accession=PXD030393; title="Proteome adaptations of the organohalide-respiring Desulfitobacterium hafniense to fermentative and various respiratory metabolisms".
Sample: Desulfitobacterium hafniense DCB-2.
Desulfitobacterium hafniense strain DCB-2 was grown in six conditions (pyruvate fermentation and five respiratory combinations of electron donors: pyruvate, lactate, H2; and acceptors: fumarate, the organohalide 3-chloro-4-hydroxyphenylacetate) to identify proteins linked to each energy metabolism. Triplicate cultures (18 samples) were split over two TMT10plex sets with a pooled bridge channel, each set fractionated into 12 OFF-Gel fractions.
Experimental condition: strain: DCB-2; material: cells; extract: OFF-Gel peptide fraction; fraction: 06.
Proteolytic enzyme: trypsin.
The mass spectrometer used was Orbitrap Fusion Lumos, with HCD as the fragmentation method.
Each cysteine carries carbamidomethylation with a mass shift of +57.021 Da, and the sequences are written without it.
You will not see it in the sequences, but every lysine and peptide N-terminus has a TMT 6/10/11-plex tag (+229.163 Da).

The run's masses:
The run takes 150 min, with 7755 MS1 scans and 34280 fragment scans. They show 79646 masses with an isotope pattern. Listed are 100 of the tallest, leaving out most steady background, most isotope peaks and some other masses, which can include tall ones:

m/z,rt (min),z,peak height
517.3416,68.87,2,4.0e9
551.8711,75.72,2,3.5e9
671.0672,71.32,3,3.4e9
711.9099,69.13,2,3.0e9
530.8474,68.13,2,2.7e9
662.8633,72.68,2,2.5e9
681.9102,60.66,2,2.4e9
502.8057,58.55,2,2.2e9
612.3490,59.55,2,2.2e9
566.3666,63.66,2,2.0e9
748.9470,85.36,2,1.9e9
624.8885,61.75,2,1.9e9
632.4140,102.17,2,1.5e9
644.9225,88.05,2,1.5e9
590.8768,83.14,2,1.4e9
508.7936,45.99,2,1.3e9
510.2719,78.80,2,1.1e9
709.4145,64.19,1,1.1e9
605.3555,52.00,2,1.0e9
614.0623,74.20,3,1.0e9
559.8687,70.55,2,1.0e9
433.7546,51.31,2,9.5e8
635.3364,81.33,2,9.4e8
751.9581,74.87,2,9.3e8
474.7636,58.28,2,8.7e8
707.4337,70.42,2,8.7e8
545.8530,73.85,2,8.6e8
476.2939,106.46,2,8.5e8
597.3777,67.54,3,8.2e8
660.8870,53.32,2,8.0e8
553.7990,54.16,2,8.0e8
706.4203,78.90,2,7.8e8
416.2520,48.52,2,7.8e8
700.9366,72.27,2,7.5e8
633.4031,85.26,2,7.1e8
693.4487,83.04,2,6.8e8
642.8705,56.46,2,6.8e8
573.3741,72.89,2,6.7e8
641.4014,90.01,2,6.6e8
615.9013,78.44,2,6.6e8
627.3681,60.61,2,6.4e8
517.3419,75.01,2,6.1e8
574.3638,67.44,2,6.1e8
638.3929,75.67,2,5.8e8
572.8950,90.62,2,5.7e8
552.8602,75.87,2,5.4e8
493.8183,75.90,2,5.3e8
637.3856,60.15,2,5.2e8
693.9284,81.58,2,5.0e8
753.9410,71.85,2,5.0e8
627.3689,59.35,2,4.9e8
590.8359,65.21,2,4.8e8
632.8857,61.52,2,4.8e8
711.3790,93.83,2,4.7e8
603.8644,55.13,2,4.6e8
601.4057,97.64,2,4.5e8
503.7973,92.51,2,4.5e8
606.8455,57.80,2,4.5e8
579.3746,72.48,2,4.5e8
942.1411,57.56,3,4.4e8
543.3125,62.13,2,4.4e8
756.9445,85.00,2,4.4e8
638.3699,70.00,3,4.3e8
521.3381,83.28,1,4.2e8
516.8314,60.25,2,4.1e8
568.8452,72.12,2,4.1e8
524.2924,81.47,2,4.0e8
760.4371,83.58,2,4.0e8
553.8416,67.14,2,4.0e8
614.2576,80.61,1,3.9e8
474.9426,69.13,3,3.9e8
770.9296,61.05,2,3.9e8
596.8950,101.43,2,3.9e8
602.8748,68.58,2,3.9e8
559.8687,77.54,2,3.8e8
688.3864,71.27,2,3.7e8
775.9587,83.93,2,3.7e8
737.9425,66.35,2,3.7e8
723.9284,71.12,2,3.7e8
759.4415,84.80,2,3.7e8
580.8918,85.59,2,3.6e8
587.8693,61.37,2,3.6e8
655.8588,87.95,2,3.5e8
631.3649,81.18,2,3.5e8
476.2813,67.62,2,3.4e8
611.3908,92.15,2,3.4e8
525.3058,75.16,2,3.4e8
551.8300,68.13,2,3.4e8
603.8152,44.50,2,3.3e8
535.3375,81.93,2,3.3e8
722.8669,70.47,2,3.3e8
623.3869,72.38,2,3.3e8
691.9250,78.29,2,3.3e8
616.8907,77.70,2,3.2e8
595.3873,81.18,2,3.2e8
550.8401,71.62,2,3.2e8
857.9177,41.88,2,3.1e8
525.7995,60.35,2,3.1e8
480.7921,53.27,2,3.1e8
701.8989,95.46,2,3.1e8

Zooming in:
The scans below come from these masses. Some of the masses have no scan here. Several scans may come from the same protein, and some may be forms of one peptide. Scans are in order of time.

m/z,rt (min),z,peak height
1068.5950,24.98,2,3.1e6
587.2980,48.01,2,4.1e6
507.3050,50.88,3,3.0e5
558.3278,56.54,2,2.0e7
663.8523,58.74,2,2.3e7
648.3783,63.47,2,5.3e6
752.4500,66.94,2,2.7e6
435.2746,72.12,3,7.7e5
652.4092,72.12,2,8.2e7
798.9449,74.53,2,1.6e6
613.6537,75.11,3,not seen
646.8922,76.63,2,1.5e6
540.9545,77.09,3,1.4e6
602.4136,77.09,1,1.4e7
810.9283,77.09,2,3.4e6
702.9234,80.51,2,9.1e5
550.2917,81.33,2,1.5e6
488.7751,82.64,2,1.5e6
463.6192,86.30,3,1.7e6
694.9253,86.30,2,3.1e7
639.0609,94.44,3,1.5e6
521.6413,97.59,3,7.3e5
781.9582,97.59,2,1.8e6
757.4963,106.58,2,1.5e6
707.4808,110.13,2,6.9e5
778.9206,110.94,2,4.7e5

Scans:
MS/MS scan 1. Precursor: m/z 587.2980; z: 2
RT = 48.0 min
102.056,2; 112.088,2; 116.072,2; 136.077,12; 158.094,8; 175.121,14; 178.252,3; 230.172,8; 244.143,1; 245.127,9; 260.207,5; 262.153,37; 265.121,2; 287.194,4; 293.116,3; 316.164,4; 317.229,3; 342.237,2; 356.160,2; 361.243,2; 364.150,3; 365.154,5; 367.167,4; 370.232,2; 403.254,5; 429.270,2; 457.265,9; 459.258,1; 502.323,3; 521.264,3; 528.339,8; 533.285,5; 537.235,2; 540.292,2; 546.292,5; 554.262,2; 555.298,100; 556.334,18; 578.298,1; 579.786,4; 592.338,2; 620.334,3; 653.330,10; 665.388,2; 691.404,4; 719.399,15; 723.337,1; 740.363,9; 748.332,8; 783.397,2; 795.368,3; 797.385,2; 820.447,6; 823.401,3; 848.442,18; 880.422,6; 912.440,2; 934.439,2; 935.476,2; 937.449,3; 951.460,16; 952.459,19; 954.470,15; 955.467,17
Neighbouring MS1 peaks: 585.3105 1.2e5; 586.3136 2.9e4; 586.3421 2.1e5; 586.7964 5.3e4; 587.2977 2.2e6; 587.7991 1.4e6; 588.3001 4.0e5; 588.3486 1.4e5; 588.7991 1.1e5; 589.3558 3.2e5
Sequence: GM(+15.99)SVYESR, probability 0.99
Peak identities: prec-CH4SO++ 555.30; y2 262.15; b4-CH4SO 556.33; b6-CH4SO 848.44; b5-CH4SO 719.40; y1 175.12; immonium Y 136.08; y5 653.33; y6 740.36; y2-NH3 245.13; b3-CH4SO 457.27; tag ion 230.17; y1-NH3 158.09; b1 287.19; b4 620.33; y7-CH4SO 823.40; b3 521.26; b2-CH4SO 370.23; y4-NH3 537.24; y4 554.26; b5 783.40; b6 912.44; immonium E 102.06; a4 592.34; b7-CH4SO 935.48; immonium R-NH3 112.09; y6-NH3 723.34; prec-H2O++ 578.30; y2-H2O 244.14

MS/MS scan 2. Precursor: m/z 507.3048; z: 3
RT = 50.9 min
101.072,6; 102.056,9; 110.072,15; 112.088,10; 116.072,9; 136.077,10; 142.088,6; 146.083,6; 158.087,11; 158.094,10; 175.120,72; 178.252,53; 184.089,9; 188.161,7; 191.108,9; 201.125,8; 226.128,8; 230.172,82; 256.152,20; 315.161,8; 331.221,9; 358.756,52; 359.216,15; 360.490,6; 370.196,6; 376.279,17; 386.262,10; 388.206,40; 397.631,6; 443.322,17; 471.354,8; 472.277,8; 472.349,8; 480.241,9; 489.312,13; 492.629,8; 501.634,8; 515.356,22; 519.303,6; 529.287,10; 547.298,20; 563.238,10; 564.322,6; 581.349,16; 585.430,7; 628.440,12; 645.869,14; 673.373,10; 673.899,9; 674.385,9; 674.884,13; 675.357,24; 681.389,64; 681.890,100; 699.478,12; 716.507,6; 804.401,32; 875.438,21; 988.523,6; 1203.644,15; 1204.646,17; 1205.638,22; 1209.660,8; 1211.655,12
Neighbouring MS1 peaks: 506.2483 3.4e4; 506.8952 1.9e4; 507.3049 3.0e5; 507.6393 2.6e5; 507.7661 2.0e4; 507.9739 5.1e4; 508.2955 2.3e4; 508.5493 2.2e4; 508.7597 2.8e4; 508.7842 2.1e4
Sequence: ESTQEAIKR, probability 0.99
Peak identities: tag ion 230.17; y1 175.12; y4++ 358.76; b5 804.40; b4 675.36; y2-NH3 515.36; b6 875.44; b3 547.30; y8++ 581.35; b1 359.22; y4-NH3 699.48; y3-NH3 628.44; b3-H2O 529.29; y1-NH3 158.09; immonium R-NH3 112.09; immonium E 102.06; a1 331.22; prec-NH3+++ 501.63; a3 519.30; b7 988.52; y4 716.51; immonium Q 101.07

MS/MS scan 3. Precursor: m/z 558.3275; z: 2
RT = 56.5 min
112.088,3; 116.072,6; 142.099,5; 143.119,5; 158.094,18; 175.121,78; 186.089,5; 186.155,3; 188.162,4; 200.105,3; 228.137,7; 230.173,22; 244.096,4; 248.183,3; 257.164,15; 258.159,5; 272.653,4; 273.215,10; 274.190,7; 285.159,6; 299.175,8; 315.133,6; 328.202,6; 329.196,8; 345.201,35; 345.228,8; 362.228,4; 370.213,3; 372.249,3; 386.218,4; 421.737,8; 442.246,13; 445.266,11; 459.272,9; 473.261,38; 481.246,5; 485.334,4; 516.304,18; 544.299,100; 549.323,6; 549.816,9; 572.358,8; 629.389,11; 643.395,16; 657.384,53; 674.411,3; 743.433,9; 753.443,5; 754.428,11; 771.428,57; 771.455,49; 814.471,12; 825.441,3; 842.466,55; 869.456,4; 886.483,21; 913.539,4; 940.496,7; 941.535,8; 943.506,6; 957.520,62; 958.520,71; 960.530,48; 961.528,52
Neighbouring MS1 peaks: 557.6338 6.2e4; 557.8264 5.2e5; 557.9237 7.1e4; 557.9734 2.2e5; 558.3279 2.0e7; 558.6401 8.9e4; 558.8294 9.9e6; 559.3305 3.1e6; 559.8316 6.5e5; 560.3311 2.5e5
Sequence: DQAINAVR, probability 0.99
Peak identities: b3 544.30; y1 175.12; b5 771.43; b6 842.47; b4 657.38; y7 771.46; b2 473.26; b1 345.20; tag ion 230.17; y1-NH3 158.09; a3 516.30; y6 643.40; y2-NH3 257.16; y4-NH3 442.25; a6 814.47; a4 629.39; a2 445.27; y7-NH3 754.43; y4 459.27; a5 743.43; prec-NH3++ 549.82; b7 941.54; y5 572.36; int(AIN) 299.18; y3 345.23; int(IN) 228.14; y2 274.19; prec-H2O++ 549.32; int(NAV) 285.16; y3-NH3 328.20; int(NA) 186.09; a7 913.54; int(QA) 200.11; b6-NH3 825.44; immonium R-NH3 112.09; int(AINA) 370.21

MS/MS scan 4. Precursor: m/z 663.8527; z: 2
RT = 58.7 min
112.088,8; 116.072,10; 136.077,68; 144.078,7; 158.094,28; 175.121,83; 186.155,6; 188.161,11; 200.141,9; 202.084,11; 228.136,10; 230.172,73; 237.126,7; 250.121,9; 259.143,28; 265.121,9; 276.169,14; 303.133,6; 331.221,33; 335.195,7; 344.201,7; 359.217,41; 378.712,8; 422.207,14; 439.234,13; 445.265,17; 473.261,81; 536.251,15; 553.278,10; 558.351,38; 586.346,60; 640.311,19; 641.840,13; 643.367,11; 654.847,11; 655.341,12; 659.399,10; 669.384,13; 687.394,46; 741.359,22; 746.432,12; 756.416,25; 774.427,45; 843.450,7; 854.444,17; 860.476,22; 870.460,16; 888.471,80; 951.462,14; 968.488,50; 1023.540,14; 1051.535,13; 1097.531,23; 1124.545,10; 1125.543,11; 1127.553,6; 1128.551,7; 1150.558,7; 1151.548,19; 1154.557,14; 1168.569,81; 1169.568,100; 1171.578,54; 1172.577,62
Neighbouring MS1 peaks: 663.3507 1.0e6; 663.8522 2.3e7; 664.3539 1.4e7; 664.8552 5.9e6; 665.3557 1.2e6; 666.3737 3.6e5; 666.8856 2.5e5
Sequence: ENLTSNYTR, probability 0.99
Peak identities: y1 175.12; b2 473.26; b6 888.47; tag ion 230.17; immonium Y 136.08; b3 586.35; y8 968.49; b4 687.39; b5 774.43; b1 359.22; a3 558.35; a1 331.22; y1-NH3 158.09; y2-NH3 259.14; b5-H2O 756.42; y6 741.36; a6 860.48; y5 640.31; a2 445.27; y7 854.44; b6-H2O 870.46; y4-NH3 536.25; a7 1023.54; y2 276.17; y3-NH3 422.21; y8-NH3 951.46; y3 439.23; b4-H2O 669.38; b7 1051.54; prec-NH3++ 655.34; a5 746.43; int(SN) 202.08; prec-H2O++ 654.85; int(NL) 228.14; a4 659.40; y4 553.28; int(NL-CO) 200.14; int(YT) 265.12; immonium R-NH3 112.09; int(YT-CO) 237.13; int(TSN) 303.13

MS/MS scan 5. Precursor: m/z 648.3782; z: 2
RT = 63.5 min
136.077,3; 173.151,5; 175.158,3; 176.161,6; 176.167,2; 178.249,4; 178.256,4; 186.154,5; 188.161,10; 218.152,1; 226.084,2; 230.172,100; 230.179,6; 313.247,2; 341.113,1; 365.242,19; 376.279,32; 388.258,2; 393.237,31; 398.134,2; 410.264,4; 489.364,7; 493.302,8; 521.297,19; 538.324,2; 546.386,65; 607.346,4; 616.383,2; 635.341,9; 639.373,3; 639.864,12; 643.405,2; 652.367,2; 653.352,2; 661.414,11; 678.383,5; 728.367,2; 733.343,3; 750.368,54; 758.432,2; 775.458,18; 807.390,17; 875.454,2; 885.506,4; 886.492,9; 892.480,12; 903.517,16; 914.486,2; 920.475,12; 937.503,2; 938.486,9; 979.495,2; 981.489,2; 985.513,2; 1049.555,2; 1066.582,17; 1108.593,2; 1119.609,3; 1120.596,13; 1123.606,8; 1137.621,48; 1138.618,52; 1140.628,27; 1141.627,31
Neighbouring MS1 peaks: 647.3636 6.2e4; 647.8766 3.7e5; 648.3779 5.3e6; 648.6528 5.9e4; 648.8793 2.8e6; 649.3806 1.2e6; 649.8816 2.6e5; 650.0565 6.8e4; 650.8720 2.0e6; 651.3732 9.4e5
Sequence: YQNDGLK, probability 0.99
Peak identities: tag ion 230.17; y3 546.39; b4 750.37; y1 376.28; b1 393.24; a1 365.24; b2 521.30; y5 775.46; b5 807.39; y6 903.52; prec-NH3++ 639.86; a6 892.48; b6 920.48; y4 661.41; y6-NH3 886.49; b3 635.34; a2 493.30; y2 489.36; a3 607.35; y6-H2O 885.51; prec-H2O++ 639.37; b4-NH3 733.34; immonium Y 136.08; y5-NH3 758.43; y4-H2O 643.41

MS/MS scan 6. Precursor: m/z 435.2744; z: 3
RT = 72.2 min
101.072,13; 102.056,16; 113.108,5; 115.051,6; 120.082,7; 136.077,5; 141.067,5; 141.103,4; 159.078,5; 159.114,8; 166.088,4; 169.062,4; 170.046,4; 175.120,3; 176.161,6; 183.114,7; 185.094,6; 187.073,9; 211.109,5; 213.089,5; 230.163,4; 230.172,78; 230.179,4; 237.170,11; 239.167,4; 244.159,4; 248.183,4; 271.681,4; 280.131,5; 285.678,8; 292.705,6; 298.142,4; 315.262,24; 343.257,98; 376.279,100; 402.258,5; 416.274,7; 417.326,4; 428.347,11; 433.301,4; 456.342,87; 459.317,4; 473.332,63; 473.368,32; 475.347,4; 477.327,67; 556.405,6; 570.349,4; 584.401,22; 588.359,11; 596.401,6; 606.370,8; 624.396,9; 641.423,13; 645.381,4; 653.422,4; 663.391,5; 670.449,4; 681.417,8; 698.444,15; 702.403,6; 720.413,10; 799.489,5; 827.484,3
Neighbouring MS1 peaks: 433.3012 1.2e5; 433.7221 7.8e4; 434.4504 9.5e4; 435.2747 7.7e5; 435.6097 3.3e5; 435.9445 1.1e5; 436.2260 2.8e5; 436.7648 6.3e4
Sequence: LLQGGETK, probability 0.99
Peak identities: y1 376.28; b1 343.26; b2 456.34; tag ion 230.17; y2 477.33; a1 315.26; b3 584.40; immonium E 102.06; b5 698.44; immonium Q 101.07; b4 641.42; a2 428.35; y3-H2O 588.36; y5 720.41; int(GE) 187.07; b4-NH3 624.40; b5-NH3 681.42; y3 606.37; y5-H2O 702.40; a3 556.41; int(GG) 115.05; int(GE-CO) 159.08; y4 663.39; a6 799.49; a5 670.45; y2-H2O++ 230.16; y2-H2O 459.32; y4-H2O 645.38; int(GE-H2O) 169.06; y2++ 239.17; b6 827.48

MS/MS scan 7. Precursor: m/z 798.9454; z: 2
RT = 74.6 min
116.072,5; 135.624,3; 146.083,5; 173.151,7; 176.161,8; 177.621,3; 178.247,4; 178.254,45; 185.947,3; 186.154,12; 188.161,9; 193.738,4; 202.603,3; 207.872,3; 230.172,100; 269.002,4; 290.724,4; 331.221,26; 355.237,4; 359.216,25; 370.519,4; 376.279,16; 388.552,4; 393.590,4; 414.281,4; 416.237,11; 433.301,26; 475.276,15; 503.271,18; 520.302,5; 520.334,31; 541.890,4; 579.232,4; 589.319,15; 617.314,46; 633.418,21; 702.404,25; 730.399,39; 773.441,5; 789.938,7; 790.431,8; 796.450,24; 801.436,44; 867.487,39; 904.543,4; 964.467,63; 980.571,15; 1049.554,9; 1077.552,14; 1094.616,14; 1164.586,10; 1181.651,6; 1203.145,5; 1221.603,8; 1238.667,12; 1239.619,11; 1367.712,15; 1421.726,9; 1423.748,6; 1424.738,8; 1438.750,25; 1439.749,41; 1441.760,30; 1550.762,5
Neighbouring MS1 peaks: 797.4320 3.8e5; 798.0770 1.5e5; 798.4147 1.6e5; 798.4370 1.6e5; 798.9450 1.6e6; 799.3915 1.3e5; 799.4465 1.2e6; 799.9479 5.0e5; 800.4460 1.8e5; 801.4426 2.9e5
Sequence: EGSNLAM(+31.99)ISGK, probability 0.90
Peak identities: tag ion 230.17; b7 964.47; b4 617.31; b6 801.44; b5 730.40; y6 867.49; y3 520.33; a1 331.22; y2 433.30; a5 702.40; b1 359.22; y5 796.45; y4 633.42; b3 503.27; y1 376.28; a4 589.32; y7 980.57; a3 475.28; b8 1077.55; y8 1094.62; y10 1238.67; b2 416.24; b9 1164.59; a8 1049.55; b10 1221.60; prec-NH3++ 790.43; prec-H2O++ 789.94; y9 1181.65; a6 773.44

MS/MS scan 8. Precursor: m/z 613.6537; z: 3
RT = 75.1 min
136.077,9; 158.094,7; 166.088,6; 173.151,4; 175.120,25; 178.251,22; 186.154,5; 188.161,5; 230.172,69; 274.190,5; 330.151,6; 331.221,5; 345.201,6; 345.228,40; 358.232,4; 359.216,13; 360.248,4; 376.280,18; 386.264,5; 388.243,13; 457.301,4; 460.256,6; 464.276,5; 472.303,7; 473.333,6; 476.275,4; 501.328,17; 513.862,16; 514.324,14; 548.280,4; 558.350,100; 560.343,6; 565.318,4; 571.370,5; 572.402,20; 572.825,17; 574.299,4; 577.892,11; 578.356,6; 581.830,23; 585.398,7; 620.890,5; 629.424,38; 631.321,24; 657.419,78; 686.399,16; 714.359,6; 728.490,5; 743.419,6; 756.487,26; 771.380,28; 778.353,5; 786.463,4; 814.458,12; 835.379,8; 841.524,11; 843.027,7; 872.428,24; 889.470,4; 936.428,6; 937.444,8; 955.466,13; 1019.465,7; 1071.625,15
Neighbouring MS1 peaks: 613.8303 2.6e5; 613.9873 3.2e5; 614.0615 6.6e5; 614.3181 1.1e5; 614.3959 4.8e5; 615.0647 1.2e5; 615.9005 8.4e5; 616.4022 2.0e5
Sequence: GTLGVVM(+15.99)TGM(+15.99)GNDGLR, probability 0.99
Peak identities: b4 558.35; b5 657.42; tag ion 230.17; y3 345.23; a5 629.42; y8-CH4SO 771.38; b6 756.49; y1 175.12; y6 631.32; y9-CH4SO 872.43; b3 501.33; b2 388.24; y8 835.38; y10-CH4SO 1019.47; y1-NH3 158.09; a3 473.33; y9 936.43; y7-CH4SO 714.36; y4 460.26; y7 778.35; a6 728.49; a2 360.25; y5 574.30

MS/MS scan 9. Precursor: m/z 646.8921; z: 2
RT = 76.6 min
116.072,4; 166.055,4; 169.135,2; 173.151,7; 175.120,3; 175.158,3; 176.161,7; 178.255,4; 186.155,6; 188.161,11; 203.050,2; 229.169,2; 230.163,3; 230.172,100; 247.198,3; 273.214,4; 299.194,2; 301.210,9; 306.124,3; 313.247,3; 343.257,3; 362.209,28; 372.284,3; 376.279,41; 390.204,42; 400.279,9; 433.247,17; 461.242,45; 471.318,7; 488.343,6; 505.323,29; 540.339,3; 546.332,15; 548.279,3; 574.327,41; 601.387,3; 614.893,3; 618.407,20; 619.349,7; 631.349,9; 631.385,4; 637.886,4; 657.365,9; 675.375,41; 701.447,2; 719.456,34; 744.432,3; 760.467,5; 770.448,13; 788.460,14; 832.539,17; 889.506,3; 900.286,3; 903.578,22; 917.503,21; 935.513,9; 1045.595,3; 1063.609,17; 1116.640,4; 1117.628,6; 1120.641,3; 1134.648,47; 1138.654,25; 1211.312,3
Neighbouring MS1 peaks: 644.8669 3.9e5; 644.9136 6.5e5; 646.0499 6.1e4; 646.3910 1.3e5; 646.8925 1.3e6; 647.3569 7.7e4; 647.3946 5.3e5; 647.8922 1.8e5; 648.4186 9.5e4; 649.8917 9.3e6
Sequence: CALTIEK, probability 0.85; alternatively CAITLEK, probability 0.15
These differ only by I and L, which have the same mass.
Peak identities for the first candidate: tag ion 230.17; b2 461.24; b1 390.20; y1 376.28; b4 675.38; b3 574.33; y4 719.46; y2 505.32; a1 362.21; y6 903.58; b6 917.50; y3 618.41; a2 433.25; y5 832.54; a3 546.33; b5 788.46; b5-H2O 770.45; b4-H2O 657.37; a5 760.47; prec-H2O++ 637.89; y3-NH3 601.39; a6 889.51; y4-H2O 701.45

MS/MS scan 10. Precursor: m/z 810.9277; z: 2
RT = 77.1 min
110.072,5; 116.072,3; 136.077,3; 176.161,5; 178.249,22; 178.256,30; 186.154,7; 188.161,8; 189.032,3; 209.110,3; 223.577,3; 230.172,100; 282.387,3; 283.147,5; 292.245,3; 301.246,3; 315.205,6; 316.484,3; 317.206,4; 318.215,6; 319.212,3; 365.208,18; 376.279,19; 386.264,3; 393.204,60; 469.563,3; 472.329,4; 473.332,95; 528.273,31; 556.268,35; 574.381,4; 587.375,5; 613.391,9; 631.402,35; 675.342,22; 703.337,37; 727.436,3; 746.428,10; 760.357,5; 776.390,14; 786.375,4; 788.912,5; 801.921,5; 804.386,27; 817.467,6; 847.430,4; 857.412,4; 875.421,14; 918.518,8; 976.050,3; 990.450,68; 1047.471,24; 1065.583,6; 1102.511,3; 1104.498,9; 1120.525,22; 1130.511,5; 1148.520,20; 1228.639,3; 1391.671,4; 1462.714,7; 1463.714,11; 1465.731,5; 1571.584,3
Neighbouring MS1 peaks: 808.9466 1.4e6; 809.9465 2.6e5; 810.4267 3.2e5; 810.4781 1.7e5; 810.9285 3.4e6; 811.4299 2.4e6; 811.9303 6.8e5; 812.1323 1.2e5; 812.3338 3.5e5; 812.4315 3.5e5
Sequence: M(+31.99)YFTADGTPK, probability 0.90
Peak identities: tag ion 230.17; y2 473.33; b6 990.45; b1 393.20; b3 703.34; y4 631.40; b2 556.27; a2 528.27; b4 804.39; b7 1047.47; a8 1120.53; a3 675.34; b8 1148.52; y1 376.28; a1 365.21; b5 875.42; a4 776.39; y5 746.43; y4-H2O 613.39; y7 918.52; y8 1065.58; y6 817.47; prec-H2O++ 801.92; b8-H2O 1130.51; a5 847.43; b4-H2O 786.38; y3 574.38; b5-H2O 857.41; immonium Y 136.08; y9 1228.64

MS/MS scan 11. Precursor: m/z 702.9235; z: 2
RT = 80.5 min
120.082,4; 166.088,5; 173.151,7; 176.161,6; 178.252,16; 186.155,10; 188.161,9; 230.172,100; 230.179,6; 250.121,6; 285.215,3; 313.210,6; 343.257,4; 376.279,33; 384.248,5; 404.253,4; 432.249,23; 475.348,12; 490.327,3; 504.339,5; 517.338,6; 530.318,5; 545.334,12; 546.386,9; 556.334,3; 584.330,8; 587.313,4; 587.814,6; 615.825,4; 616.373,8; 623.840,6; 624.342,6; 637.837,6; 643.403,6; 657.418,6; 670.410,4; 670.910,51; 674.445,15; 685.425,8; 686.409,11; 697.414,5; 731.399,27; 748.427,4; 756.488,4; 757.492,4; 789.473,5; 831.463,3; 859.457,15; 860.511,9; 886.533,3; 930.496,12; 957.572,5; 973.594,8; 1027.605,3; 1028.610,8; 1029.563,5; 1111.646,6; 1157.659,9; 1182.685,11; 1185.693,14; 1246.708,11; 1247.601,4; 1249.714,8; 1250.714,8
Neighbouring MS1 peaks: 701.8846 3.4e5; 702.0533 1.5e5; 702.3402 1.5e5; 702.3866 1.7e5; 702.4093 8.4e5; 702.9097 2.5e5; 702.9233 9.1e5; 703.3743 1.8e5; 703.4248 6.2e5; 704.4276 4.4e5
Sequence: W(+15.99)LADQAVK, probability 0.90
Peak identities: tag ion 230.17; y1 376.28; b4 731.40; b1 432.25; b5 859.46; y4 674.45; b6 930.50; y2 475.35; b2 545.33; y3 546.39; y6 860.51; y7 973.59; b3 616.37; y4-NH3 657.42; a2 517.34; y5 789.47; b7 1029.56; a1 404.25; a5 831.46

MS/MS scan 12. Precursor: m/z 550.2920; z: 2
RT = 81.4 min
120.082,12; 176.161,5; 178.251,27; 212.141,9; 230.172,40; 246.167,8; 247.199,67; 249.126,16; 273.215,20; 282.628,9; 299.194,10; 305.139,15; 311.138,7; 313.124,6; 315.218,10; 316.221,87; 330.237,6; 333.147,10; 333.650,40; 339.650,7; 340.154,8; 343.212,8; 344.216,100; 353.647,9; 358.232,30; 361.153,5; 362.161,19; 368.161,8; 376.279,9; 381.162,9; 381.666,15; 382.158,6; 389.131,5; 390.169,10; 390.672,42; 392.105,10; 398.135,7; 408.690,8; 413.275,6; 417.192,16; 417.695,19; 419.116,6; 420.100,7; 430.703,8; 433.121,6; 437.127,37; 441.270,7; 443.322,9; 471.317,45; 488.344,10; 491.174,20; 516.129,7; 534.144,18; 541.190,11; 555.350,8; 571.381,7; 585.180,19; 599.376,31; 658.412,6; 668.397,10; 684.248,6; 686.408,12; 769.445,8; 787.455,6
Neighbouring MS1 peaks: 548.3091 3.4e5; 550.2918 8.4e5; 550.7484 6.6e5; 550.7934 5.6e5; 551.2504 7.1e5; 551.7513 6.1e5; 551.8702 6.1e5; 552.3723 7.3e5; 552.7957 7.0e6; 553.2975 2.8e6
Sequence: GALQSTM(+15.99)F, probability 0.99
Peak identities: b3 471.32; tag ion 230.17; b4 599.38; b2 358.23; y2-CH4SO 249.13; immonium F 120.08; b5 686.41; b5-H2O 668.40; a3 443.32; b6-H2O 769.45; a4 571.38; a5 658.41; y2 313.12; a2 330.24; b6 787.46

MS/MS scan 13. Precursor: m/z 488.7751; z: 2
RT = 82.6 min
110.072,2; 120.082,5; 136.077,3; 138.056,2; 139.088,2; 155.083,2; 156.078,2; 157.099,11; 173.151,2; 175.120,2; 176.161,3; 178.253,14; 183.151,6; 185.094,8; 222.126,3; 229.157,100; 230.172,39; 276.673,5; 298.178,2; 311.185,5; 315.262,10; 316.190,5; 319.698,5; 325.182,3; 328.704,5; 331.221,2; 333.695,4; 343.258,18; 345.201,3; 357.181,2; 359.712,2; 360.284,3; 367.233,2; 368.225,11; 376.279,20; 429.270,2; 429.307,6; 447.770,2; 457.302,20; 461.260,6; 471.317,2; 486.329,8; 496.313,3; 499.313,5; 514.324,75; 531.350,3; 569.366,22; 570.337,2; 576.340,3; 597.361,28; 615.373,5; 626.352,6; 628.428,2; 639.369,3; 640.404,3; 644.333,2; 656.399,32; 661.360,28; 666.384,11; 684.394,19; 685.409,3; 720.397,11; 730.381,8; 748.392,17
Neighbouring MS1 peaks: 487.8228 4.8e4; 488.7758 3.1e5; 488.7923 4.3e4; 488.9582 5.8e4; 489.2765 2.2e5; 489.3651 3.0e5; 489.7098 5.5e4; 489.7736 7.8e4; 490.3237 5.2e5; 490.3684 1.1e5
Sequence: LNGM(+15.99)SPL, probability 0.95
Peak identities: y2 229.16; b3 514.32; tag ion 230.17; b4-CH4SO 597.36; b4 661.36; b2 457.30; b5-CH4SO 684.39; b1 343.26; b5 748.39; a5 720.40; int(SP-CO) 157.10; a1 315.26; b5-H2O 730.38; int(SP) 185.09; a3 486.33; a2 429.31; y3 316.19; b3-H2O 496.31; y3-H2O 298.18; b4-NH3 644.33

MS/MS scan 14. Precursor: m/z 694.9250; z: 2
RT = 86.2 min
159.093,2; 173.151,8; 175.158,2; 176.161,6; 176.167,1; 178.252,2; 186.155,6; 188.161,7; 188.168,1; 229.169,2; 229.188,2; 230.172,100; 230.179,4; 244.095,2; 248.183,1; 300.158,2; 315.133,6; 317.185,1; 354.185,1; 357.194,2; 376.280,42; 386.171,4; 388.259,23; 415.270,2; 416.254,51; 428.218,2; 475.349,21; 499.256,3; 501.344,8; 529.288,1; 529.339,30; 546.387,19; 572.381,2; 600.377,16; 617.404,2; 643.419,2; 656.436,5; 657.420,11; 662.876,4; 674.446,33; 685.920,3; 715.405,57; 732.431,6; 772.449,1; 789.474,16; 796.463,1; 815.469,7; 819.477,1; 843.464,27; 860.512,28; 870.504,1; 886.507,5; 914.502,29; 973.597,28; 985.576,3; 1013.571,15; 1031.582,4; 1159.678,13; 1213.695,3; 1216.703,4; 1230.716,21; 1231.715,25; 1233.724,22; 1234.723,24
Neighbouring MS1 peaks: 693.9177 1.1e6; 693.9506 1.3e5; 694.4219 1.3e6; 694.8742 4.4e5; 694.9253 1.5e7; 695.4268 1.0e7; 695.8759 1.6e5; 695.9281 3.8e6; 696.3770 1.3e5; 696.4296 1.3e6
Compared with scan 11, the neutral mass is about 16.00 Da lighter. Shared peaks include that scan's y1, y2, y3, y4, y5, y6 and y7. Moved by the same mass: that scan's b1 to 416.25, b2 to 529.34, b3 to 600.38, b4 to 715.41, b5 to 843.46.
Sequence: WLADQAVK, probability 0.99
Peak identities: tag ion 230.17; b4 715.41; b1 416.25; y1 376.28; y4 674.45; b2 529.34; b6 914.50; y6 860.51; y7 973.60; b5 843.46; a1 388.26; y2 475.35; y3 546.39; y5 789.47; b3 600.38; b7 1013.57; y4-NH3 657.42; a2 501.34; a5 815.47; int(ADQ) 315.13; a6 886.51; y4-H2O 656.44; int(ADQA) 386.17; a7 985.58; prec-H2O++ 685.92; int(DQ) 244.10; a3 572.38; int(LAD) 300.16; immonium W 159.09; int(LADQ) 428.22; y5-NH3 772.45

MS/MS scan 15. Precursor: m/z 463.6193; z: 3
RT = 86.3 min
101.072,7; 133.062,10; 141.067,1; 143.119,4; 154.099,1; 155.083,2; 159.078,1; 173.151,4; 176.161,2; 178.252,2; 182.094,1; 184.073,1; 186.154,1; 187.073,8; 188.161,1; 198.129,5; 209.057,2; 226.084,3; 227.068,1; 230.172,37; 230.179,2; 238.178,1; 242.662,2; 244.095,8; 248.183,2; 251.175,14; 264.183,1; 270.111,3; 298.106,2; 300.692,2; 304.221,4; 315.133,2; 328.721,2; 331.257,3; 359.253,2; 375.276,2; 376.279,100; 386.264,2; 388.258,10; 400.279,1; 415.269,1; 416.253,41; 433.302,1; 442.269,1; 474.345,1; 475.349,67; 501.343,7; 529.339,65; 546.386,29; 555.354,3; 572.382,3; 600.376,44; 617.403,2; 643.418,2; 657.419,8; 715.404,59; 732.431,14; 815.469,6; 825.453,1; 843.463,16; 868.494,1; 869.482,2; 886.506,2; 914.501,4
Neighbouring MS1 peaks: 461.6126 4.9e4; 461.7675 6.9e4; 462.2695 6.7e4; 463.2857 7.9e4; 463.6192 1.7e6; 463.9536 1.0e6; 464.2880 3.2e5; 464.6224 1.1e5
The same neutral mass as scan 14, at another charge and at about the same time. Recurring here: that scan's b2, b3, b4, b5, b6, y1, y2 and y3.
Sequence: WLADQAVK, probability 0.99
Peak identities: y1 376.28; y2 475.35; b2 529.34; b4 715.40; b3 600.38; b1 416.25; tag ion 230.17; y3 546.39; b5 843.46; a1 388.26; int(DQ) 244.10; int(AD) 187.07; y4-NH3 657.42; immonium Q 101.07; a2 501.34; a5 815.47; b6 914.50; a3 572.38; y1-NH3 359.25; a6 886.51; int(ADQ) 315.13; y2++ 238.18; b5-H2O 825.45; int(AD-CO) 159.08

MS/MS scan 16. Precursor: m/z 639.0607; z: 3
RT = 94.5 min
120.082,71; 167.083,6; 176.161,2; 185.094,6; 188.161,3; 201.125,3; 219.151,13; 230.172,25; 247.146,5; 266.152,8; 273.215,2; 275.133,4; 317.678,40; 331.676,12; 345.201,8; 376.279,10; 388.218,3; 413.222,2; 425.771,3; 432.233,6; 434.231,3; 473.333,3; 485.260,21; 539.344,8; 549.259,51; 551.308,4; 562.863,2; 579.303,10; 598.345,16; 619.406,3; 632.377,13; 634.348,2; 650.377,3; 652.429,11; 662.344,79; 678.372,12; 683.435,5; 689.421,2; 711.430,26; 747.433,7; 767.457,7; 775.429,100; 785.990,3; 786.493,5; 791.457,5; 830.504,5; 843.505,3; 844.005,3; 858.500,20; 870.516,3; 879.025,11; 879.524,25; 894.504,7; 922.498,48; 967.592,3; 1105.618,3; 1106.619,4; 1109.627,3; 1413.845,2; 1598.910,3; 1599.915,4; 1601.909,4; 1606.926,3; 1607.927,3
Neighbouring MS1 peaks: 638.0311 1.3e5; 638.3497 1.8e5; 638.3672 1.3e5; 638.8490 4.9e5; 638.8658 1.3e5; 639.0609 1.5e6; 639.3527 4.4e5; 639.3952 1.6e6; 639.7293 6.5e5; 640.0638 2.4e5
Sequence: DSFVIKDLYK, probability 0.99
Peak identities: immonium F 120.08; tag ion 230.17; b7++ 632.38; b4 678.37; y3 652.43; b3 579.30; y1 376.28; b1 345.20; y2 539.34; y4 767.46; b2 432.23; b5 791.46; y9++ iso1 786.49; a3 551.31; y9++ 785.99; y6++ 619.41; a4 650.38; y5++ 562.86

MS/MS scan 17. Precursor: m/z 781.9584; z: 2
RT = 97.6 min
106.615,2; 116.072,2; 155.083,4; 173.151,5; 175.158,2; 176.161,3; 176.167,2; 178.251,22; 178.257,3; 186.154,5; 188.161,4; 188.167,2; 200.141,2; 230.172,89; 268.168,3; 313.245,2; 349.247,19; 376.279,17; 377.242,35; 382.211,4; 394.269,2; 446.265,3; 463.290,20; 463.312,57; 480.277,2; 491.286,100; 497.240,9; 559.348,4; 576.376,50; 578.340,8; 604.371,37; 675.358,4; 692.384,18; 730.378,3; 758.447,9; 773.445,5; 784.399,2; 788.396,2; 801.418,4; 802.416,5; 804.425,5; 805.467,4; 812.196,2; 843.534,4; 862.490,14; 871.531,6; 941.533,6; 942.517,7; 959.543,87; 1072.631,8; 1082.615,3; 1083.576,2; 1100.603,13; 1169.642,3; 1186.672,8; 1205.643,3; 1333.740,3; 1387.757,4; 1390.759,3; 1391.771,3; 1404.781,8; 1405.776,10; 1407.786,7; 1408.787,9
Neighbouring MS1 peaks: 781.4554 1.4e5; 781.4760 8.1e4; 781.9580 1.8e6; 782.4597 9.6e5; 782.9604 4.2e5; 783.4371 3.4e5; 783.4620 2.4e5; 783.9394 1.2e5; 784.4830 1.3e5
Sequence: FNLPGLNDSK, probability 0.99
Peak identities: b2 491.29; tag ion 230.17; y7 959.54; y2 463.31; a3 576.38; b3 604.37; b1 377.24; a2 463.29; a1 349.25; y4 692.38; y1 376.28; y6 862.49; b8 1100.60; int(PGLND) 497.24; b5 758.45; y3 578.34; y8 1072.63; y9 1186.67; y7-NH3 942.52; y7-H2O 941.53; b6 871.53; prec-NH3++ 773.45; y4-NH3 675.36; int(NLPG) 382.21; int(PG) 155.08; y5 805.47; a6 843.53; y9-NH3 1169.64; int(LPG) 268.17; y7++ 480.28; b8-NH3 1083.58

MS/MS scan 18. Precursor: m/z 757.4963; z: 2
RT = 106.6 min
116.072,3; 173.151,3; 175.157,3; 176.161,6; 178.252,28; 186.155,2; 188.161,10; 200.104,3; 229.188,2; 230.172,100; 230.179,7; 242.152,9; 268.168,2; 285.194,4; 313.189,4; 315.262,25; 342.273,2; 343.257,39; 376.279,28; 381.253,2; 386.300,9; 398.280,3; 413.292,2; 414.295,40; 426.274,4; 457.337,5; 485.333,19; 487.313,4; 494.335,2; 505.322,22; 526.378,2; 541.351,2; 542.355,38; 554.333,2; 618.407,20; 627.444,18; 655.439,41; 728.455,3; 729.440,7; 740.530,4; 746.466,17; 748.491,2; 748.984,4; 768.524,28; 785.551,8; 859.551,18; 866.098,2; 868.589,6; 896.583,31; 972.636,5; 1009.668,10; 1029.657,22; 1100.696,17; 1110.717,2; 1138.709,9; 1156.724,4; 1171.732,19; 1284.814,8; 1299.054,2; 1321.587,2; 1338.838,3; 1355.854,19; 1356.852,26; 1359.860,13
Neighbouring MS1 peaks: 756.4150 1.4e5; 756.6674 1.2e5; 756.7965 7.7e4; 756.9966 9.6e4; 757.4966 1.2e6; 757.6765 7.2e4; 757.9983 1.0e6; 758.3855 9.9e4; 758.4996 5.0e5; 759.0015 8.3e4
Sequence: LAAGLLQLEK, probability 0.99
Peak identities: tag ion 230.17; b5 655.44; b2 414.30; b1 343.26; b4 542.36; b7 896.58; y1 376.28; b6 768.52; a1 315.26; y7 1029.66; y2 505.32; y3 618.41; b3 485.33; y9 1171.73; a5 627.44; y5 859.55; y8 1100.70; y4 746.47; b8 1009.67; b9 1138.71; int(LQ) 242.15; a2 386.30; y4-NH3 729.44; a7 868.59; y6 972.64; a3 457.34; a6 740.53; y2-H2O 487.31; int(AAGL) 313.19; prec-NH3++ 748.98; y4-H2O 728.46; int(AAG) 200.10; prec-H2O++ 748.49; a9 1110.72

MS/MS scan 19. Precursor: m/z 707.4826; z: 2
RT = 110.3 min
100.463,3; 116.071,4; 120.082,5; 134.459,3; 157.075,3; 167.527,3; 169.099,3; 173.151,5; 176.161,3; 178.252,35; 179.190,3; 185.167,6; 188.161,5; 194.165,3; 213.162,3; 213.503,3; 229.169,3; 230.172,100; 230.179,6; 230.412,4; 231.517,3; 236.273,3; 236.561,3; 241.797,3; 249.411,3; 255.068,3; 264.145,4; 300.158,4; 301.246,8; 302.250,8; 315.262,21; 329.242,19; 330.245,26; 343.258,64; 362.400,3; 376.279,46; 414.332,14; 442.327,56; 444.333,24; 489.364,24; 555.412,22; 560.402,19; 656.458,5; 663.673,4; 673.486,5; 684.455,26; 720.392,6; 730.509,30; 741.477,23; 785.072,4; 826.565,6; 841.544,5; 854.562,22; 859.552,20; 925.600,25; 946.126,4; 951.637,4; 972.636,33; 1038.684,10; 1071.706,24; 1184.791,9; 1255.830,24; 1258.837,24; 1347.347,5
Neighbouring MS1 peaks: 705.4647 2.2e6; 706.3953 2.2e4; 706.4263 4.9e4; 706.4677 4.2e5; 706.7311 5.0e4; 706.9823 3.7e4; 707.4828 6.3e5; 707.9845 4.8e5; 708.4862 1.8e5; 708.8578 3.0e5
Sequence: LVIEGLALK, probability 0.99
Peak identities: tag ion 230.17; b1 343.26; b2 442.33; y1 376.28; y7 972.64; y5 730.51; b4 684.46; b7 925.60; y2 489.36; y8 1071.71; b5 741.48; b3 555.41; b6 854.56; a1 315.26; y6 859.55; y3 560.40; a2 414.33; b8 1038.68; a6 826.57; int(VI-CO) 185.17; y4 673.49; y4-NH3 656.46; y6-H2O 841.54; int(IEG) 300.16; int(VI) 213.16

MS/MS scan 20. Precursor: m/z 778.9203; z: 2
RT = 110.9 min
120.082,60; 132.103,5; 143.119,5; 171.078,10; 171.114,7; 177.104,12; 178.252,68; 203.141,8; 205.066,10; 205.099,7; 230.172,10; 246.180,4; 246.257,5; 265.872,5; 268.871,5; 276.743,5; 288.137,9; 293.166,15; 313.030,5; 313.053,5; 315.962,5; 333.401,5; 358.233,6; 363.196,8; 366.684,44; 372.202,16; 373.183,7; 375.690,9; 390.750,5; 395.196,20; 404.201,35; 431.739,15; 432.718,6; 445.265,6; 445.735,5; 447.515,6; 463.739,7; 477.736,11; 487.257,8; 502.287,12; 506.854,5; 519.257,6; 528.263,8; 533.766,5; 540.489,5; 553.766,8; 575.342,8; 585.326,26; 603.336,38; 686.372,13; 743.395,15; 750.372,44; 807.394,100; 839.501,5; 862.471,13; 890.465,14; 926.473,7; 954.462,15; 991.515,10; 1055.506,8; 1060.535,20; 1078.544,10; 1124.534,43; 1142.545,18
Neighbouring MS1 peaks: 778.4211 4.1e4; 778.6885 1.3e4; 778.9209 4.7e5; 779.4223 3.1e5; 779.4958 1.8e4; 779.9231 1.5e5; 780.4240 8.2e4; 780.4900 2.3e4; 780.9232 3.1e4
Sequence: GASGTM(+15.99)GFTSIVAL, probability 0.99
Peak identities: b7 807.39; immonium F 120.08; b6 750.37; b10-H2O 1124.53; b5 603.34; b5-H2O 585.33; b10 1142.55; b8 954.46; b7-CH4SO 743.40; b8-CH4SO 890.47; b6-CH4SO 686.37; int(GF-CO) 177.10; b4 502.29; b10-CH4SO 1078.54; tag ion 230.17; int(M(+15.99)G) 205.07; b9-CH4SO 991.52; y2 203.14; b9 1055.51; a5 575.34; int(VA) 171.11; int(GF) 205.10; a8 926.47; b3 445.27; b2 358.23; y1 132.10; int(VA-CO) 143.12

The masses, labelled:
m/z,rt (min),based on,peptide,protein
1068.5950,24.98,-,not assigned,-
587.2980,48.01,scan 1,GM(+15.99)SVYESR,Electron-transferring-flavoprotein dehydrogenase (B8FX79)
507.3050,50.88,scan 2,ESTQEAIKR,Copper-exporting P-type ATPase (B8FRI3)
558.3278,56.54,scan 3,DQAINAVR,Meso-diaminopimelate D-dehydrogenase (B8FZH2)
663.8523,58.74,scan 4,ENLTSNYTR,Chemotaxis protein CheA (B8FTS1)
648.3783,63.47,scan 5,YQNDGLK,Copper-exporting P-type ATPase (B8FRI3)
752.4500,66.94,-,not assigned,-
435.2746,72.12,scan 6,LLQGGETK,Electron-transferring-flavoprotein dehydrogenase (B8FX79)
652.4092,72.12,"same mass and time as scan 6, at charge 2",LLQGGETK,Electron-transferring-flavoprotein dehydrogenase (B8FX79)
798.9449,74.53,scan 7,EGSNLAM(+31.99)ISGK,Electron-transferring-flavoprotein dehydrogenase (B8FX79)
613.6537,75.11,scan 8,GTLGVVM(+15.99)TGM(+15.99)GNDGLR,cheB
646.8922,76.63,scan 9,CALTIEK,Copper-exporting P-type ATPase (B8FRI3)
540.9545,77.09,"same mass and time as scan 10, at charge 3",M(+31.99)YFTADGTPK,Electron-transferring-flavoprotein dehydrogenase (B8FX79)
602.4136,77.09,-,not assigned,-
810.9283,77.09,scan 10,M(+31.99)YFTADGTPK,Electron-transferring-flavoprotein dehydrogenase (B8FX79)
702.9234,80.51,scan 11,W(+15.99)LADQAVK,Electron-transferring-flavoprotein dehydrogenase (B8FX79)
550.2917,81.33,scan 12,GALQSTM(+15.99)F,atpE
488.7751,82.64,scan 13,LNGM(+15.99)SPL,cheB
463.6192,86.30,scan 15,WLADQAVK,Electron-transferring-flavoprotein dehydrogenase (B8FX79)
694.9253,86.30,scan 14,WLADQAVK,Electron-transferring-flavoprotein dehydrogenase (B8FX79)
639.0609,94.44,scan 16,DSFVIKDLYK,Electron-transferring-flavoprotein dehydrogenase (B8FX79)
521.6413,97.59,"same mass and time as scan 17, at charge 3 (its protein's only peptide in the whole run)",FNLPGLNDSK,rnhB (rests on one peptide)
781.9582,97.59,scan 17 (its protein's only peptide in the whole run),FNLPGLNDSK,rnhB (rests on one peptide)
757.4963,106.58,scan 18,LAAGLLQLEK,Chemotaxis protein CheA (B8FTS1)
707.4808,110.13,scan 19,LVIEGLALK,DNA-directed DNA polymerase (B8FY25)
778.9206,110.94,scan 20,GASGTM(+15.99)GFTSIVAL,Chemotaxis protein CheA (B8FTS1)

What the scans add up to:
- Scans 1, 6, 7, 10, 11, 14, 15 and 16: 6 peptides of Electron-transferring-flavoprotein dehydrogenase (Dhaf_2774, B8FX79). These scans cover residues 111-118, 267-274, 313-323, 342-349, 352-361 and 389-398 of its 430 residues.
- Scans 2, 5 and 9: 3 peptides of Copper-exporting P-type ATPase (Dhaf_3727, B8FRI3). These scans cover residues 195-201, 793-801 and 848-854 of its 976 residues.
- Scans 4, 18 and 20: 3 peptides of Chemotaxis protein CheA (Dhaf_4155, B8FTS1). These scans cover residues 31-40, 60-73 and 152-160 of its 729 residues.
- Scans 8 and 13: 2 peptides of Protein-glutamate methylesterase/protein-glutamine glutaminase (cheB, Q24T61). These scans cover residues 250-256 and 322-337 of its 392 residues.